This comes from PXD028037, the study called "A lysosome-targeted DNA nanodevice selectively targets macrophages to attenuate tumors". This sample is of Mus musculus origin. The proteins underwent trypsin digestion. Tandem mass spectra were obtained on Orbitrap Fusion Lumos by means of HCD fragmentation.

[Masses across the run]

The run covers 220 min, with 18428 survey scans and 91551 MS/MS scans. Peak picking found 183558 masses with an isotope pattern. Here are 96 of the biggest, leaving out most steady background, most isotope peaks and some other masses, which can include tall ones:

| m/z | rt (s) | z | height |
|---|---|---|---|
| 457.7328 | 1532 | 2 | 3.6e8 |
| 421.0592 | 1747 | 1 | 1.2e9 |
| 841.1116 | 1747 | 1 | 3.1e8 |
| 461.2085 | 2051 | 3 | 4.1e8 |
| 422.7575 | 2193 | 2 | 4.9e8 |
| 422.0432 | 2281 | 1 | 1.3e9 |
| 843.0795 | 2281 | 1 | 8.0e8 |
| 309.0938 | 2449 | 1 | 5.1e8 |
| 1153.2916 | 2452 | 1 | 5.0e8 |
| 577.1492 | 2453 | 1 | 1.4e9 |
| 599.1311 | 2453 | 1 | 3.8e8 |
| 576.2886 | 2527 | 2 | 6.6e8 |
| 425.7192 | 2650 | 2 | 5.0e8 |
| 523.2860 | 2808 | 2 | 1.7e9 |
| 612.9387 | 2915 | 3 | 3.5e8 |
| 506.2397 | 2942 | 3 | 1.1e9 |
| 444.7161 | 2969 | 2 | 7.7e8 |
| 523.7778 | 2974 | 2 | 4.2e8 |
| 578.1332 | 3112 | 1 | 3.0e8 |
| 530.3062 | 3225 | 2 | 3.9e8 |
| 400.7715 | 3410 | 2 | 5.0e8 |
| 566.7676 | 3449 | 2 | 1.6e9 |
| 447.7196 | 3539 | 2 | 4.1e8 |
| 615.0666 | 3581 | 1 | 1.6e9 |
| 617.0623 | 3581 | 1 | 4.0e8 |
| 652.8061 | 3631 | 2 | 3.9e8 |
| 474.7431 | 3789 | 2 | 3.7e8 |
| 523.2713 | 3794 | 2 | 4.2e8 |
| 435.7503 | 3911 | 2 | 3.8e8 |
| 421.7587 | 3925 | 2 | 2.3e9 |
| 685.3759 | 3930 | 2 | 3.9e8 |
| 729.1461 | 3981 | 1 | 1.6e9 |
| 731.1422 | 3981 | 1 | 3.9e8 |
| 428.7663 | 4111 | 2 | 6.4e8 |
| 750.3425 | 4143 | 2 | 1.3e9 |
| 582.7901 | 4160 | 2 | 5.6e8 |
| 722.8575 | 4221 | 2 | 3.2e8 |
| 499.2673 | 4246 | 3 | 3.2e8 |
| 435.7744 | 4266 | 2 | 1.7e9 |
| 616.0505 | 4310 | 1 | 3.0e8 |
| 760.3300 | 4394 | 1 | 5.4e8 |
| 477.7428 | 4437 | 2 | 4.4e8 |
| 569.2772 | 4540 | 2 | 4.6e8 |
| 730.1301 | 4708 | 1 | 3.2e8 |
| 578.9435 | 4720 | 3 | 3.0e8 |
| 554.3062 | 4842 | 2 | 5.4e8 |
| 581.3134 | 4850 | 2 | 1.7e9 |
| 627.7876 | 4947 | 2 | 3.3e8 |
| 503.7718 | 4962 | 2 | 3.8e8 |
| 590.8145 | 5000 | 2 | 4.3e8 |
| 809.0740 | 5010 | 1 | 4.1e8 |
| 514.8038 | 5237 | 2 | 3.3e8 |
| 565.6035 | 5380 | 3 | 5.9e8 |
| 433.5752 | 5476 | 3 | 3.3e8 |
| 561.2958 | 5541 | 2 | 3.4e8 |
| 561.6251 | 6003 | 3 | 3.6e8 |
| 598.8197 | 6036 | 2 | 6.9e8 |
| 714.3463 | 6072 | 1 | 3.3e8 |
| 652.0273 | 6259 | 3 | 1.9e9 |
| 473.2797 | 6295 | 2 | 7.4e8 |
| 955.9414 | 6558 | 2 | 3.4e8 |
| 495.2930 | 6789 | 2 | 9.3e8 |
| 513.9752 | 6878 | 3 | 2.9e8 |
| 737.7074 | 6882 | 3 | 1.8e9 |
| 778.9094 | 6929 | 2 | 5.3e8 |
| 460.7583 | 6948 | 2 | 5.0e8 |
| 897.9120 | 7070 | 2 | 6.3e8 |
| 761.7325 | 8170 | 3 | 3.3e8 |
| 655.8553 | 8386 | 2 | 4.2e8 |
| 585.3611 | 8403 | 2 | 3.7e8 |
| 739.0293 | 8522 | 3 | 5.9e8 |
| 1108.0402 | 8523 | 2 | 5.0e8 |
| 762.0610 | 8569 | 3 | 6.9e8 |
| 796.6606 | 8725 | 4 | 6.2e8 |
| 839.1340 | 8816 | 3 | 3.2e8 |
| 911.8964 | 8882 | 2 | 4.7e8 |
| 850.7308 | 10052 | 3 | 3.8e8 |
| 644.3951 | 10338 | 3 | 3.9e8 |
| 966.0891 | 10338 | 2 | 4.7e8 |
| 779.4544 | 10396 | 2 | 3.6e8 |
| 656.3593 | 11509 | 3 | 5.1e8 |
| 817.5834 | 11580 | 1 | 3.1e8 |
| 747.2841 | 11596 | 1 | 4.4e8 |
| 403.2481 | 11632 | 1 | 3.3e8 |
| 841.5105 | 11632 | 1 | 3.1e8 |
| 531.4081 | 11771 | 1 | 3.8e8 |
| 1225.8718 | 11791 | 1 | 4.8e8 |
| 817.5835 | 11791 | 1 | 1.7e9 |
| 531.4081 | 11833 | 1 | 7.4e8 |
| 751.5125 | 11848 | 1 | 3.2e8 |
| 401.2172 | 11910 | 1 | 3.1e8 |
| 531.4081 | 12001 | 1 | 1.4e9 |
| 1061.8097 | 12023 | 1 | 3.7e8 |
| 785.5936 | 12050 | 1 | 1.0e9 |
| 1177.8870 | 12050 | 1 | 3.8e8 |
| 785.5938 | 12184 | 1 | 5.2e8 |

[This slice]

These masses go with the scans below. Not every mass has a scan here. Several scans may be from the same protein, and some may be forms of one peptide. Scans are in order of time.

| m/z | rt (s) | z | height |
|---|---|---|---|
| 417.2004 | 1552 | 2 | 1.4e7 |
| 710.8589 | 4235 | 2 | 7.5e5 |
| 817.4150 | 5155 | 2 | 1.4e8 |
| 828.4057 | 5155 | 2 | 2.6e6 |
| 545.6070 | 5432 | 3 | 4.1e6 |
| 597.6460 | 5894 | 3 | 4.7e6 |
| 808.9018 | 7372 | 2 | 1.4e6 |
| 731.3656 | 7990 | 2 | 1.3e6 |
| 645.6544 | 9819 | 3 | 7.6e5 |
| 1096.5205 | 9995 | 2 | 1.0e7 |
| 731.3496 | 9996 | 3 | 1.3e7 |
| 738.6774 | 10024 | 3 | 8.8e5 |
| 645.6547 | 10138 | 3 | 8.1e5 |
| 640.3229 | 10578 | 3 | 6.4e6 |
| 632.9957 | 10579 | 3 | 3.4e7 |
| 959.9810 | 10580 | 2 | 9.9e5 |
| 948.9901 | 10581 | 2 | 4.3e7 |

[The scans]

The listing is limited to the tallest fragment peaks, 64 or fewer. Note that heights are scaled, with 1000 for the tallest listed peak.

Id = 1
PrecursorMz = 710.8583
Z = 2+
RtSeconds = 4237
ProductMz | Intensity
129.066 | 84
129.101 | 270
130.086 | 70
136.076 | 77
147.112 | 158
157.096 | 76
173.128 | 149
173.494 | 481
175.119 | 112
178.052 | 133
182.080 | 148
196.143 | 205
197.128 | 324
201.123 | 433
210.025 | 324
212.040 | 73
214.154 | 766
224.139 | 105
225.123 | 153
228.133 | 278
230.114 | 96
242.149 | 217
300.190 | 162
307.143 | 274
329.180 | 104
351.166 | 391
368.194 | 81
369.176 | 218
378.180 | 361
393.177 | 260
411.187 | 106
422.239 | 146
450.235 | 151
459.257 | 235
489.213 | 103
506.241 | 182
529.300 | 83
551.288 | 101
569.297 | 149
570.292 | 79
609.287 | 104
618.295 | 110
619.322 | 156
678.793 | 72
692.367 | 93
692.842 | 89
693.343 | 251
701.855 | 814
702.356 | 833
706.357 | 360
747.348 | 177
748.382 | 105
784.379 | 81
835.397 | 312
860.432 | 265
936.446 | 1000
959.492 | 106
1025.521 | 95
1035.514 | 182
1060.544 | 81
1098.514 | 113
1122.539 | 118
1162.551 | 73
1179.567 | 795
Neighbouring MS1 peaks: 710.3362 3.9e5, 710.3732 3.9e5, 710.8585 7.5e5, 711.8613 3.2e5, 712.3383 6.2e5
Ions assigned:
| m/z | ion |
|---|---|
| 147.11 | y1 +K |
| 307.14 | y2 +C[Carbamidomethyl] |
| 378.18 | y3 +A |
| 506.24 | y4 +Q |
| 619.32 | y5 +L |
| 706.36 | y6 +S |
| 835.40 | y7 +E |
| 936.45 | y8 +T |
| 1035.51 | y9 +V |
| 1122.54 | y10 +S |
| 1179.57 | y11 +G |
| 242.15 | b2 +QI |
| 129.10 | y1-H2O |
| 130.09 | y1-NH3 |
| 489.21 | y4-NH3 |
| 1162.55 | y11-NH3 |
| 224.14 | b2-H2O |
| 225.12 | b2-NH3 |
| 368.19 | b4-H2O |
| 369.18 | b4-NH3 |
| 569.30 | b6-NH3 |
| 784.38 | b8-H2O |
| 1025.52 | b10-H2O |
| 214.15 | a2 |
| 701.86 | prec-H2O 2+ |
| 173.13 | VT-CO internal |
| 201.12 | VT internal |
| 329.18 | SLQ internal |
| 702.36 | prec-H2O 2+ isotope |
Suggested sequence: QIGSVTESLQAC[Carbamidomethyl]K [possible, 50%] or QIGSVTESIQAC[Carbamidomethyl]K [possible, 50%]
The sequence fits with Ile and with Leu.

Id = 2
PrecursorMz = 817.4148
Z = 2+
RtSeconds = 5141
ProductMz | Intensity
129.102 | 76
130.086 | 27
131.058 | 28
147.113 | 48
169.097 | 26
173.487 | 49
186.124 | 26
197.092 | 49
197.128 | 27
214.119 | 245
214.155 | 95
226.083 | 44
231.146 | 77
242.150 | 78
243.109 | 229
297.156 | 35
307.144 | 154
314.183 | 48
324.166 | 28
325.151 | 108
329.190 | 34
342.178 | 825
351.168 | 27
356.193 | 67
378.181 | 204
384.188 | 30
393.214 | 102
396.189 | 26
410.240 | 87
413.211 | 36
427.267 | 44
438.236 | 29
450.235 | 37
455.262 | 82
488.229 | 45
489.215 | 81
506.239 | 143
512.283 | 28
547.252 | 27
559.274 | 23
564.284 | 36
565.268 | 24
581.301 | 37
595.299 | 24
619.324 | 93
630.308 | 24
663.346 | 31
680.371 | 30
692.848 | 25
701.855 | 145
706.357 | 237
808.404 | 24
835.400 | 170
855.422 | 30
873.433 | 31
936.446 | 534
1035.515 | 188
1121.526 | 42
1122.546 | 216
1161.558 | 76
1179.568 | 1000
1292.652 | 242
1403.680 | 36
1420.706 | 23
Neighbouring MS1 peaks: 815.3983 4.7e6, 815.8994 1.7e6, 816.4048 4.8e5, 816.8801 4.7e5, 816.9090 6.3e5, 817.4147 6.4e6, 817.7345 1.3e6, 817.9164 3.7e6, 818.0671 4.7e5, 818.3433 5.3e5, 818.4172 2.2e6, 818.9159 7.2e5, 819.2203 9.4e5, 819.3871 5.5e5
Ions assigned:
| m/z | ion |
|---|---|
| 147.11 | y1 +K |
| 307.14 | y2 +C[Carbamidomethyl] |
| 378.18 | y3 +A |
| 506.24 | y4 +Q |
| 619.32 | y5 +L |
| 706.36 | y6 +S |
| 835.40 | y7 +E |
| 936.45 | y8 +T |
| 1035.52 | y9 +V |
| 1122.55 | y10 +S |
| 1179.57 | y11 +G |
| 1292.65 | y12 +I |
| 1420.71 | y13 +Q |
| 214.12 | b2 +VN |
| 342.18 | b3 +Q |
| 455.26 | b4 +I |
| 512.28 | b5 +G |
| 129.10 | y1-H2O |
| 130.09 | y1-NH3 |
| 488.23 | y4-H2O |
| 489.22 | y4-NH3 |
| 1161.56 | y11-H2O |
| 1403.68 | y13-NH3 |
| 701.86 | y13-H2O 2+ |
| 197.09 | b2-NH3 |
| 324.17 | b3-H2O |
| 325.15 | b3-NH3 |
| 438.24 | b4-NH3 |
| 581.30 | b6-H2O |
| 680.37 | b7-H2O |
| 186.12 | a2 |
| 314.18 | a3 |
| 427.27 | a4 |
| 808.40 | prec-H2O 2+ |
| 214.16 | QI-CO internal |
| 242.15 | QI internal |
| 243.11 | NQ internal |
| 356.19 | NQI internal |
| 413.21 | NQIG internal |
Suggested sequence: VNQIGSVTESLQAC[Carbamidomethyl]K [likely, 70%] or VNQIGSVTESIQAC[Carbamidomethyl]K [unlikely, 30%]
The sequence fits with Ile and with Leu.

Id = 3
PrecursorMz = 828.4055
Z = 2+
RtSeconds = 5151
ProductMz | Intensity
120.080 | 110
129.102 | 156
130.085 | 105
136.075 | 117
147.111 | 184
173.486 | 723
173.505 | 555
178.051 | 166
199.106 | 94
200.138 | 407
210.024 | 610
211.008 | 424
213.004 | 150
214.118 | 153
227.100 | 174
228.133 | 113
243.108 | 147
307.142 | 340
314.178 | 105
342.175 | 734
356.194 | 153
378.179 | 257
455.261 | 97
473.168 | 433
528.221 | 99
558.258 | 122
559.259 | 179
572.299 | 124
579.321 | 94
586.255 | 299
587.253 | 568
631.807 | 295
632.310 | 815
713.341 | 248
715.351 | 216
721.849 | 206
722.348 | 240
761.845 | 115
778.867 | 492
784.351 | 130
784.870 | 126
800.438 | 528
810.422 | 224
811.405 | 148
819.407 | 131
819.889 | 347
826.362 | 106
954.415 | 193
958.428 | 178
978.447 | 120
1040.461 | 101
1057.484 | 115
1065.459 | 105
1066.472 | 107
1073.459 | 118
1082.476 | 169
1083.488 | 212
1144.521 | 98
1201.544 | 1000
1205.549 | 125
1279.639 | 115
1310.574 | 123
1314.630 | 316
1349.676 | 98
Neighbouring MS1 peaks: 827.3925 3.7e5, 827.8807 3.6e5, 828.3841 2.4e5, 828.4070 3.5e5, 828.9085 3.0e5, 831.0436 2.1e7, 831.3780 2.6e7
Ions assigned:
| m/z | ion |
|---|---|
| 147.11 | y1 +K |
| 307.14 | y2 +C[Carbamidomethyl] |
| 378.18 | y3 +A |
| 958.43 | y8 |
| 1057.48 | y9 +V |
| 1144.52 | y10 +S |
| 1201.54 | y11 +G |
| 1314.63 | y12 +I |
| 721.85 | y13 2+ +Q |
| 778.87 | y14 2+ +N |
| 214.12 | b2 +VN |
| 342.18 | b3 +Q |
| 455.26 | b4 +I |
| 129.10 | y1-H2O |
| 130.09 | y1-NH3 |
| 1040.46 | y9-NH3 |
| 713.34 | y13-NH3 2+ |
| 314.18 | a3 |
| 819.89 | prec-NH3 2+ |
| 356.19 | NQI internal |
| 722.35 | y13 2+ isotope |
Suggested sequence: VNQIGSVTESLQAC[Carbamidomethyl]K, carrying a sodium ion in place of a proton (+21.982 Da) at an undetermined site [possible, 45%] or VNQIGSVTESIQAC[Carbamidomethyl]K and a sodium ion in place of a proton (+21.982 Da), position not fixed by the fragments [possible, 45%]
The sequence fits with Ile and with Leu.

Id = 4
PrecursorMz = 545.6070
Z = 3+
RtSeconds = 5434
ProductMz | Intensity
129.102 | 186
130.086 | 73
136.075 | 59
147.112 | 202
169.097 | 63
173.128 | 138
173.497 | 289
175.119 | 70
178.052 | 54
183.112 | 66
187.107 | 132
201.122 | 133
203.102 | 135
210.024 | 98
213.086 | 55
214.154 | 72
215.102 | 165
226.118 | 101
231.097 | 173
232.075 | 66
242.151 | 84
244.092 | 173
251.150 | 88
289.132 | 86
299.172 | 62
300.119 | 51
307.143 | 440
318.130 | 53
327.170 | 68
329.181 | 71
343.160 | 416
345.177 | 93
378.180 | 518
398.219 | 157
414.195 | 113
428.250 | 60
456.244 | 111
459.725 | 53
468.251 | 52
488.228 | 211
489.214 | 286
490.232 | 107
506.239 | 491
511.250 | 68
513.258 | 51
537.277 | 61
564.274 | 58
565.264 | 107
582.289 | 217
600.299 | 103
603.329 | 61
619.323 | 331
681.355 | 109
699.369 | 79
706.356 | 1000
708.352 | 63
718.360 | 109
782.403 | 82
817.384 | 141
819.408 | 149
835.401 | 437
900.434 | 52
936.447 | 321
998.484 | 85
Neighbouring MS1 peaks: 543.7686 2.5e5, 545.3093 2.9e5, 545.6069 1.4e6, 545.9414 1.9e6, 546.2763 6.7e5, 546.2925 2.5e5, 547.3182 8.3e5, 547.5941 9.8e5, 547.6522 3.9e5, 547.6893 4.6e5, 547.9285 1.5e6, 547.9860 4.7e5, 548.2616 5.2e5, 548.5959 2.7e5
Ions assigned:
| m/z | ion |
|---|---|
| 147.11 | y1 +K |
| 307.14 | y2 +C[Carbamidomethyl] |
| 378.18 | y3 +A |
| 506.24 | y4 +Q |
| 619.32 | y5 +L |
| 706.36 | y6 +S |
| 835.40 | y7 +E |
| 936.45 | y8 +T |
| 215.10 | b2 +VN[Deamidated] |
| 343.16 | b3 +Q |
| 456.24 | b4 +I |
| 513.26 | b5 +G |
| 600.30 | b6 +S |
| 699.37 | b7 +V |
| 129.10 | y1-H2O |
| 130.09 | y1-NH3 |
| 289.13 | y2-H2O |
| 488.23 | y4-H2O |
| 489.21 | y4-NH3 |
| 817.38 | y7-H2O |
| 459.73 | y8-H2O 2+ |
| 582.29 | b6-H2O |
| 681.36 | b7-H2O |
| 782.40 | b8-H2O |
| 998.48 | b10-H2O |
| 187.11 | a2 |
| 428.25 | a4 |
| 173.13 | VT-CO internal |
| 183.11 | VT-H2O internal |
| 201.12 | VT internal |
| 203.10 | TE-CO internal |
| 213.09 | TE-H2O internal |
| 214.15 | QI-CO internal |
| 231.10 | TE internal |
| 232.08 | AC[Carbamidomethyl] internal |
| 242.15 | QI internal |
| 244.09 | N[Deamidated]Q internal |
| 299.17 | QIG internal |
| 300.12 | TES-H2O internal |
| 318.13 | TES internal |
| 329.18 | SLQ internal |
| 345.18 | GSVT internal |
| 414.20 | N[Deamidated]QIG internal |
Suggested sequence: VN[Deamidated]QIGSVTESLQAC[Carbamidomethyl]K [possible, 50%] or VN[Deamidated]QIGSVTESIQAC[Carbamidomethyl]K [possible, 50%]
The sequence fits with Ile and with Leu.

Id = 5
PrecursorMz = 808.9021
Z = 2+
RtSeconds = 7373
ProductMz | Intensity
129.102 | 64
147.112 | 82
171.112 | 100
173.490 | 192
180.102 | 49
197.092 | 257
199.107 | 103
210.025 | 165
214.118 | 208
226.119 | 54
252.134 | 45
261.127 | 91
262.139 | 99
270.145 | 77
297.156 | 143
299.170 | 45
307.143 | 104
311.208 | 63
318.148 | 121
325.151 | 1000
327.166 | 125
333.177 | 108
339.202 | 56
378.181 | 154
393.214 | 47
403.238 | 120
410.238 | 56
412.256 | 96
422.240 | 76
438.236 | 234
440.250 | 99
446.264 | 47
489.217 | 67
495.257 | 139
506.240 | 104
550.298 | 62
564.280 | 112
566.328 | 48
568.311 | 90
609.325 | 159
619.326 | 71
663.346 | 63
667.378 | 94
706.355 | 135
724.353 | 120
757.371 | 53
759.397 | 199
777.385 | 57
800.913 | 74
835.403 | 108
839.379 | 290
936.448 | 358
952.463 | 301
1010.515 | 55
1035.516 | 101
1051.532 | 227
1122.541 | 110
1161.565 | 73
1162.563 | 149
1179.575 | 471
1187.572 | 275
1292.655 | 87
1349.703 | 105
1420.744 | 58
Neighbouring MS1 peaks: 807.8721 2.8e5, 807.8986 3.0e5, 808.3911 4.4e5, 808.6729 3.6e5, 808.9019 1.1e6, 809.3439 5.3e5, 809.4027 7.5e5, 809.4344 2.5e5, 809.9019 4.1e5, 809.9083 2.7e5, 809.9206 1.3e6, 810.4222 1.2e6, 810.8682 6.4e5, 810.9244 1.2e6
Ions assigned:
| m/z | ion |
|---|---|
| 147.11 | y1 +K |
| 307.14 | y2 +C[Carbamidomethyl] |
| 378.18 | y3 +A |
| 506.24 | y4 +Q |
| 619.33 | y5 +L |
| 706.36 | y6 +S |
| 835.40 | y7 +E |
| 936.45 | y8 +T |
| 1035.52 | y9 +V |
| 1122.54 | y10 +S |
| 1179.58 | y11 +G |
| 1292.66 | y12 +I |
| 214.12 | b2 +VN |
| 325.15 | b3 +Q[Ammonia-loss] |
| 438.24 | b4 +I |
| 495.26 | b5 +G |
| 129.10 | y1-H2O |
| 489.22 | y4-NH3 |
| 1161.57 | y11-H2O |
| 197.09 | b2-NH3 |
| 564.28 | b6-H2O |
| 663.35 | b7-H2O |
| 297.16 | a3 |
| 410.24 | a4 |
| 171.11 | IG internal |
Suggested sequence: VNQ[Ammonia-loss]IGSVTESLQAC[Carbamidomethyl]K [possible, 50%] or VN[Ammonia-loss]QIGSVTESLQAC[Carbamidomethyl]K [unlikely, 10%] or VN[Ammonia-loss]QIGSVTESIQAC[Carbamidomethyl]K [unlikely, 10%]

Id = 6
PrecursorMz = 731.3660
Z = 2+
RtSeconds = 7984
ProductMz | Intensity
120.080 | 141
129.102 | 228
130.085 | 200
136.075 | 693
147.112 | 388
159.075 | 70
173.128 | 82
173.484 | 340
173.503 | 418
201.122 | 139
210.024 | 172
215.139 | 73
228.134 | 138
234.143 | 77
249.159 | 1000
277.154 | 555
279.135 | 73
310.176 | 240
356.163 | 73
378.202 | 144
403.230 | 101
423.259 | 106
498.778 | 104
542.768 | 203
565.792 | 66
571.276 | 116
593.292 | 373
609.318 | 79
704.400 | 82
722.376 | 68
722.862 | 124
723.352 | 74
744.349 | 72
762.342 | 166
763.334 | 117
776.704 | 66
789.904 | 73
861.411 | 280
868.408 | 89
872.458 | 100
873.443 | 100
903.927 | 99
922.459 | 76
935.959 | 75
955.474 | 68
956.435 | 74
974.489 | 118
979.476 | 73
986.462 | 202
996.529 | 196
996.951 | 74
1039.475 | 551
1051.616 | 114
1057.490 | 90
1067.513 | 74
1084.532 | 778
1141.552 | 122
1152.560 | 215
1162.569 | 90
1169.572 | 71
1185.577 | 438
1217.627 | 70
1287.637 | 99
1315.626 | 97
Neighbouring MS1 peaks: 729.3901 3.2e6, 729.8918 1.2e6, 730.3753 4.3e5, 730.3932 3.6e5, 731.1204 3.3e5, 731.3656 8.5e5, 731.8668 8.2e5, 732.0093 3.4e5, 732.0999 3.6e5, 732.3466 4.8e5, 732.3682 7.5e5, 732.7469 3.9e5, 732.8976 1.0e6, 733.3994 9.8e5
Ions assigned:
| m/z | ion |
|---|---|
| 147.11 | y1 +K |
| 310.18 | y2 +Y |
| 423.26 | y3 +L |
| 872.46 | y7 |
| 1084.53 | y9 +PD |
| 542.77 | y9 2+ |
| 1185.58 | y10 +T |
| 593.29 | y10 2+ |
| 277.15 | b2 +YI |
| 378.20 | b3 +T |
| 1039.48 | b9 |
| 1152.56 | b10 +L |
| 1315.63 | b11 +Y |
| 129.10 | y1-H2O |
| 130.09 | y1-NH3 |
| 1067.51 | y9-NH3 |
| 249.16 | a2 |
| 722.86 | prec-NH3 2+ |
| 215.14 | IT internal |
| 136.08 | immonium Y |
Suggested sequence: YITPDQLADLYK with a sodium ion in place of a proton (+21.982 Da); the site is not settled [probable, 90%]

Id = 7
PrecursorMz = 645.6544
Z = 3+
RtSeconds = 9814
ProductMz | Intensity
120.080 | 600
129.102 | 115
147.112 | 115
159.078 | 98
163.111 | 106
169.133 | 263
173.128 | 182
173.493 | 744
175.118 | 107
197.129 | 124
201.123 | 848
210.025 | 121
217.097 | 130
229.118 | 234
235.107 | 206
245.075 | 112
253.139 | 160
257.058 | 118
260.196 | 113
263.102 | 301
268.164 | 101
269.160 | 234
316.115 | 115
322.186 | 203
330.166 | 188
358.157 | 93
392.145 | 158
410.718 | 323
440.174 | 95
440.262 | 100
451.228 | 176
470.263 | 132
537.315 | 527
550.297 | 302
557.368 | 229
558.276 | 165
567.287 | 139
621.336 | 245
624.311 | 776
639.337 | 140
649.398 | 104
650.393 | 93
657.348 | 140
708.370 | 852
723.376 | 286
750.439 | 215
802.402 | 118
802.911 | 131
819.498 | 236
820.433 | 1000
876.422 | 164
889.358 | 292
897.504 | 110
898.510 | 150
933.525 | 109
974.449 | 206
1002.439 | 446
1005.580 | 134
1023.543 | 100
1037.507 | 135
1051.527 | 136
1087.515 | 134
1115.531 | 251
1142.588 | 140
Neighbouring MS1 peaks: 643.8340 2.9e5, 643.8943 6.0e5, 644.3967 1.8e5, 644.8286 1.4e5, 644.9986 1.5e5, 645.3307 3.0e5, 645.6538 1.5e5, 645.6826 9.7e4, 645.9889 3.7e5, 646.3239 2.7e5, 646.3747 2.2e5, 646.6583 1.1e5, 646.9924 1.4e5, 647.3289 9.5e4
Ions assigned:
| m/z | ion |
|---|---|
| 175.12 | y1 +R |
| 322.19 | y2 +F |
| 567.29 | y5 +ASS |
| 624.31 | y6 +G |
| 723.38 | y7 +V |
| 820.43 | y8 +P |
| 410.72 | y8 2+ |
| 933.53 | y9 +L |
| 802.40 | y14 2+ |
| 889.36 | b7 |
| 1002.44 | b8 +I |
| 1115.53 | b9 +L |
| 268.16 | b3-CH4SO |
| 1051.53 | b9-CH4SO |
| 974.45 | a8 |
| 120.08 | immonium F |
| 802.91 | y14 2+ isotope |
Suggested sequence: LAM[Oxidation]QEFMILPVGASSFR with a sodium ion in place of a proton (+21.982 Da); the site is not settled [likely, 70%] or LAMQEFM[Oxidation]ILPVGASSFR + a sodium ion in place of a proton (+21.982 Da) (site open) [unlikely, 20%]
The fragments leave the site open.

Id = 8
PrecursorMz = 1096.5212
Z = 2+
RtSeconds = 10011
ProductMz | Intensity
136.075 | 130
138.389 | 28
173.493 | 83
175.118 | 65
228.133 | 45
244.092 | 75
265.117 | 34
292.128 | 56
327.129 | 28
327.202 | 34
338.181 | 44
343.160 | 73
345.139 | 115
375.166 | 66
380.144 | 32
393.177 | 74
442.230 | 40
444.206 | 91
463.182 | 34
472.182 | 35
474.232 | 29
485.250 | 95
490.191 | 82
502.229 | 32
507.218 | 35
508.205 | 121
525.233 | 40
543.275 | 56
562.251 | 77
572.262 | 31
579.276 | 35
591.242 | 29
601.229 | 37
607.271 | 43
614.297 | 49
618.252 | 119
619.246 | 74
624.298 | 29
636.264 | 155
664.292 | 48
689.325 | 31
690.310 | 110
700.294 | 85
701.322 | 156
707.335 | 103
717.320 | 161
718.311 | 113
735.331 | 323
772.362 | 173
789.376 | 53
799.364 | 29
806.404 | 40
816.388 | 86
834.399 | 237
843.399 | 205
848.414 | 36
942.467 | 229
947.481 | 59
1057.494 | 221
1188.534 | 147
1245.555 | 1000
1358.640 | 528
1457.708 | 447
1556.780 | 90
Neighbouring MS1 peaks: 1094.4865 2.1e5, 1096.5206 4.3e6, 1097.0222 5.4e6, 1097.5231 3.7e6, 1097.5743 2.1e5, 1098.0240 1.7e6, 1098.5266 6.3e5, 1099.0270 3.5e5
Ions assigned:
| m/z | ion |
|---|---|
| 175.12 | y1 +R |
| 338.18 | y2 +Y |
| 485.25 | y3 +F |
| 614.30 | y4 +E |
| 701.32 | y5 +S |
| 772.36 | y6 +A |
| 843.40 | y7 +A |
| 942.47 | y8 +V |
| 1057.49 | y9 +D |
| 1188.53 | y10 +M |
| 1245.56 | y11 +G |
| 1358.64 | y12 +I |
| 1457.71 | y13 +V |
| 1556.78 | y14 +V |
| 292.13 | b3 +AGY |
| 393.18 | b4 +T |
| 508.21 | b5 +D |
| 636.26 | b6 +Q |
| 735.33 | b7 +V |
| 834.40 | b8 +V |
| 947.48 | b9 +I |
| 375.17 | b4-H2O |
| 490.19 | b5-H2O |
| 618.25 | b6-H2O |
| 717.32 | b7-H2O |
| 816.39 | b8-H2O |
| 707.34 | a7 |
| 806.40 | a8 |
| 228.13 | QV internal |
| 244.09 | DQ internal |
| 265.12 | YT internal |
| 327.13 | TDQ-H2O internal |
| 327.20 | QVV internal |
| 343.16 | DQV internal |
| 345.14 | TDQ internal |
| 380.14 | YTD internal |
| 442.23 | DQVV internal |
| 444.21 | TDQV internal |
| 136.08 | immonium Y |
Suggested sequence: AGYTDQVVIGMDVAASEFYR [confident, 99%]

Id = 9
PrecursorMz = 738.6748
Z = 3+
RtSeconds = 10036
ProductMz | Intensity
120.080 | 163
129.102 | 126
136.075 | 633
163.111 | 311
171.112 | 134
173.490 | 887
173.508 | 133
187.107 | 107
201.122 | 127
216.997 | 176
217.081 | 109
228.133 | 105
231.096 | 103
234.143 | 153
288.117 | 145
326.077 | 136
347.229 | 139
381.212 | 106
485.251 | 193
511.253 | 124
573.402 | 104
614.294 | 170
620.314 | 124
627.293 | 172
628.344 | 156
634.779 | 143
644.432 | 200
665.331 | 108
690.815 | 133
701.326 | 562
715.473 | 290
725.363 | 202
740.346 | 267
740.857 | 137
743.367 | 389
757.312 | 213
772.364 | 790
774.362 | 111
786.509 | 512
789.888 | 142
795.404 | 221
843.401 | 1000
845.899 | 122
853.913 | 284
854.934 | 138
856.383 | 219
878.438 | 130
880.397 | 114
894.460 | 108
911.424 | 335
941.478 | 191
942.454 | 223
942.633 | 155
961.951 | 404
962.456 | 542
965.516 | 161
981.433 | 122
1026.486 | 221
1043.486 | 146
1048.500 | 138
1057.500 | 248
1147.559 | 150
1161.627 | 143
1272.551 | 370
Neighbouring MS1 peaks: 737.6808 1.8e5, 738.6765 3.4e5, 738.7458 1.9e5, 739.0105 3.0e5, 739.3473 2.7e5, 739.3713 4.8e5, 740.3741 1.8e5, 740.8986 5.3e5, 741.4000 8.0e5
Ions assigned: no assignments
Suggested sequence: none found

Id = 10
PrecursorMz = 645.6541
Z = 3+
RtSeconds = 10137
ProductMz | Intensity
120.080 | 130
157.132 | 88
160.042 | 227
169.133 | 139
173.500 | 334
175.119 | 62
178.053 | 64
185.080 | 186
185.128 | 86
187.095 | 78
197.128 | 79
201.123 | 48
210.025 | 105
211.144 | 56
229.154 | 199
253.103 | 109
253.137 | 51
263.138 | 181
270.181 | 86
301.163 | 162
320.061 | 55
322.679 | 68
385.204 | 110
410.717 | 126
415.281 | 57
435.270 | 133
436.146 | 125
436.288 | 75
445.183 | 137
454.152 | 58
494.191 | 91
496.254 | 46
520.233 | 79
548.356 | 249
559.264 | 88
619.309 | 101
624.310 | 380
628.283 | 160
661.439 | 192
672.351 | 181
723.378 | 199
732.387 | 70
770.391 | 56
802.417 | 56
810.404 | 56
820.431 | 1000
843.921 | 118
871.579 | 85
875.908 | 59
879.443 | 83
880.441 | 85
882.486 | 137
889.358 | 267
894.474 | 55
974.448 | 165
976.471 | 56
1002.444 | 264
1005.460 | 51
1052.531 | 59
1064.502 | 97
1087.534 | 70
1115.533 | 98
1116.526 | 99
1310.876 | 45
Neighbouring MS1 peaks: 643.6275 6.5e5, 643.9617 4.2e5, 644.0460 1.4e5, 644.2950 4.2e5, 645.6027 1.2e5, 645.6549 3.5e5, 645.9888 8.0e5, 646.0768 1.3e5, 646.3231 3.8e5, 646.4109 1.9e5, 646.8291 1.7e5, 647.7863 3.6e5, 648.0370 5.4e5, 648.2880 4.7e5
Ions assigned:
| m/z | ion |
|---|---|
| 175.12 | y1 +R |
| 496.25 | y4 +SSF |
| 624.31 | y6 +GA |
| 723.38 | y7 +V |
| 820.43 | y8 +P |
| 410.72 | y8 2+ |
| 810.40 | y14 2+ |
| 875.91 | y15 2+ +M |
| 185.13 | b2 +LA |
| 889.36 | b7 |
| 1002.44 | b8 +I |
| 1115.53 | b9 +L |
| 802.42 | y8-H2O |
| 843.92 | y15-CH4SO 2+ |
| 157.13 | a2 |
| 974.45 | a8 |
| 1087.53 | a9 |
| 120.08 | immonium F |
| 1116.53 | b9 isotope |
Suggested sequence: LAMQEFM[Oxidation]ILPVGASSFR + a sodium ion in place of a proton (+21.982 Da) (site open) [likely, 70%] or LAM[Oxidation]QEFMILPVGASSFR plus a sodium ion in place of a proton (+21.982 Da), site not determined [unlikely, 20%]
The fragments leave the site open.

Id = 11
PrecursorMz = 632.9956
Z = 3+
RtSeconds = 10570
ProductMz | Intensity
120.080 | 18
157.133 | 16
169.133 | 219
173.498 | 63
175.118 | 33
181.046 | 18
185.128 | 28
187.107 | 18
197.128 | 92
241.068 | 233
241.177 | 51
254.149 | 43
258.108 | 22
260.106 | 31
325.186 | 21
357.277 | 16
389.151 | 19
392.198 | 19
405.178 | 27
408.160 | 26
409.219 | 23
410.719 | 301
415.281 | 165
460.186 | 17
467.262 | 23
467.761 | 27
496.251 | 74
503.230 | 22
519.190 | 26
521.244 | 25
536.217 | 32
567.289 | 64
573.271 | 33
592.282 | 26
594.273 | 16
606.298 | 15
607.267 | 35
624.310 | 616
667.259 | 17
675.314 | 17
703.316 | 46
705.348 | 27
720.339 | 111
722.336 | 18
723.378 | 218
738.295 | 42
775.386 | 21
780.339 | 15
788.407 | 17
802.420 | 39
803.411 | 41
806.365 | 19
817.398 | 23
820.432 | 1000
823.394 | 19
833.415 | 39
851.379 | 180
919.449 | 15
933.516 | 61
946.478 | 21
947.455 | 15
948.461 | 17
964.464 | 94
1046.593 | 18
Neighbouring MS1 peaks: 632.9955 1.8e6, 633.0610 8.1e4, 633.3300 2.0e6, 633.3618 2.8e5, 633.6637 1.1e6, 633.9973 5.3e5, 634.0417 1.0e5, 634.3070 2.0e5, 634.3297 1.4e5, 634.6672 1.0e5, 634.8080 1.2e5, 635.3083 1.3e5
Ions assigned:
| m/z | ion |
|---|---|
| 175.12 | y1 +R |
| 409.22 | y3 +SF |
| 496.25 | y4 +S |
| 567.29 | y5 +A |
| 624.31 | y6 +G |
| 723.38 | y7 +V |
| 820.43 | y8 +P |
| 410.72 | y8 2+ |
| 933.52 | y9 +L |
| 467.26 | y9 2+ |
| 1046.59 | y10 +I |
| 185.13 | b2 +LA |
| 573.27 | b5 +MQE |
| 720.34 | b6 +F |
| 851.38 | b7 +M |
| 964.46 | b8 +I |
| 606.30 | y6-H2O |
| 802.42 | y8-H2O |
| 803.41 | y8-NH3 |
| 703.32 | b6-NH3 |
| 157.13 | a2 |
| 169.13 | PV-CO internal |
| 197.13 | PV internal |
| 254.15 | PVG internal |
| 258.11 | QE internal |
| 260.11 | MQ internal |
| 325.19 | PVGA internal |
| 389.15 | MQE internal |
| 392.20 | FMI internal |
| 405.18 | QEF internal |
| 408.16 | EFM internal |
| 460.19 | AMQE internal |
| 521.24 | EFMI internal |
| 536.22 | MQEF internal |
| 120.08 | immonium F |
Suggested sequence: LAMQEFMILPVGASSFR [confident, 99%]

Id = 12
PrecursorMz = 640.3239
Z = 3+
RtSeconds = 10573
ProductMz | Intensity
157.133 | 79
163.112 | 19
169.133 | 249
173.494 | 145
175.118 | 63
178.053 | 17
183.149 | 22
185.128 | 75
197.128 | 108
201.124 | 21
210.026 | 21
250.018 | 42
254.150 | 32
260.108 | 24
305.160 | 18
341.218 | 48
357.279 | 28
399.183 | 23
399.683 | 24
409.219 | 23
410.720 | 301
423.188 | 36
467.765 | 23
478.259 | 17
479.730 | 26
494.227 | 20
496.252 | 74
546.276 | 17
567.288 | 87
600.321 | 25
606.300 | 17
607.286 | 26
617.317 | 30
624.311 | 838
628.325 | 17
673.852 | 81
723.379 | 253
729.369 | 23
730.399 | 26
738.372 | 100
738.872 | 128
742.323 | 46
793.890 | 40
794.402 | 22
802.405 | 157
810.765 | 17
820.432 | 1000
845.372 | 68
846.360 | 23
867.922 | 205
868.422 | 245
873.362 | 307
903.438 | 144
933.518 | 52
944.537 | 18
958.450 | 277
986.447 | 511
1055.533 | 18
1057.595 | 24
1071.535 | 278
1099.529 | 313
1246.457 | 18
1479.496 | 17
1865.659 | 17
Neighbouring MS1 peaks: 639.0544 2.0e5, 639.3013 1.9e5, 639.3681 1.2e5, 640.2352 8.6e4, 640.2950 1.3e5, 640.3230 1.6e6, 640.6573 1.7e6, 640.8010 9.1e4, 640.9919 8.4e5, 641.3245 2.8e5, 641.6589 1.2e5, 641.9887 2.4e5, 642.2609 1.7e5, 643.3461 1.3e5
Against scan 11, this peptide measures about 21.98 Da heavier. The peaks in common include scan 11's y3, y4, y5, y6, y7, y8, y8 2+ and y9. Shifted by that mass: that scan's b6 to 742.32, b7 to 873.36, b8 to 986.45.
Ions assigned:
| m/z | ion |
|---|---|
| 175.12 | y1 +R |
| 409.22 | y3 +SF |
| 496.25 | y4 +S |
| 567.29 | y5 +A |
| 624.31 | y6 +G |
| 723.38 | y7 +V |
| 820.43 | y8 +P |
| 410.72 | y8 2+ |
| 933.52 | y9 +L |
| 738.37 | y13 2+ |
| 802.41 | y14 2+ +Q |
| 867.92 | y15 2+ +M |
| 903.44 | y16 2+ +A |
| 185.13 | b2 +LA |
| 742.32 | b6 |
| 873.36 | b7 +M |
| 986.45 | b8 +I |
| 1099.53 | b9 +L |
| 305.16 | y2-NH3 |
| 606.30 | y6-H2O |
| 607.29 | y6-NH3 |
| 729.37 | y13-H2O 2+ |
| 793.89 | y14-NH3 2+ |
| 157.13 | a2 |
| 845.37 | a7 |
| 958.45 | a8 |
| 1071.54 | a9 |
| 169.13 | PV-CO internal |
| 197.13 | PV internal |
| 254.15 | PVG internal |
| 260.11 | MQ internal |
| 738.87 | y13 2+ isotope |
| 868.42 | y15 2+ isotope |
Suggested sequence: LAMQEFMILPVGASSFR + a sodium ion in place of a proton (+21.982 Da) (site open) [probable, 90%]

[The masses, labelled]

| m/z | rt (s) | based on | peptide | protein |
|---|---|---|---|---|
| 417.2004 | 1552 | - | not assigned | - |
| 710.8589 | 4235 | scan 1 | QIGSVTESLQAC[Carbamidomethyl]K (I or L uncertain) | Eno1 (or a close relative) |
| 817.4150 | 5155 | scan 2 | VNQIGSVTESLQAC[Carbamidomethyl]K (I or L uncertain) | Eno1 (or a close relative) |
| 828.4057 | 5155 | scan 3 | VNQIGSVTESLQAC[Carbamidomethyl]K + a sodium ion in place of a proton (+21.982 Da) (site open) (I or L uncertain) | Eno1 (or a close relative) |
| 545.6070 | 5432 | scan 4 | VN[Deamidated]QIGSVTESLQAC[Carbamidomethyl]K (I or L uncertain) | Eno1 (or a close relative) |
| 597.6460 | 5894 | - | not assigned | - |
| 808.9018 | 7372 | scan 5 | VNQ[Ammonia-loss]IGSVTESLQAC[Carbamidomethyl]K (uncertain) | Eno1 (or a close relative), if the peptide is right |
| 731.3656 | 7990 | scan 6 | YITPDQLADLYK with a sodium ion in place of a proton (+21.982 Da); the site is not settled | Eno1 |
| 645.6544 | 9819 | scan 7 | LAM[Oxidation]QEFMILPVGASSFR, carrying a sodium ion in place of a proton (+21.982 Da) at an undetermined site (site uncertain) | Eno1 |
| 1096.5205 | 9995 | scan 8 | AGYTDQVVIGMDVAASEFYR | Eno1 |
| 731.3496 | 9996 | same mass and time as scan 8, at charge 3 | AGYTDQVVIGMDVAASEFYR | Eno1 |
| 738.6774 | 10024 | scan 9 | not assigned | - |
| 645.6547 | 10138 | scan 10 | LAMQEFM[Oxidation]ILPVGASSFR with a sodium ion in place of a proton (+21.982 Da) (unlocalised) (site uncertain) | Eno1 |
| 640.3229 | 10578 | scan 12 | LAMQEFMILPVGASSFR, carrying a sodium ion in place of a proton (+21.982 Da) at an undetermined site | Eno1 |
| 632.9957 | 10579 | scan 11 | LAMQEFMILPVGASSFR | Eno1 |
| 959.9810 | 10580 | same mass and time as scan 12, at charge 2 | LAMQEFMILPVGASSFR + a sodium ion in place of a proton (+21.982 Da) (site open) | Eno1 |
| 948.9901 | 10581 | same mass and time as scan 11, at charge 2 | LAMQEFMILPVGASSFR | Eno1 |

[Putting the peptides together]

- Scans 1, 2, 3, 4, 6, 7, 8, 10, 11 and 12: 5 peptides of Alpha-enolase (Eno1, P17182). These scans cover residues 163-179, 234-253, 270-281 and 344-358 of its 434 residues. 2 of the peptides could also come from a close relative. Scan 5 may belong here too.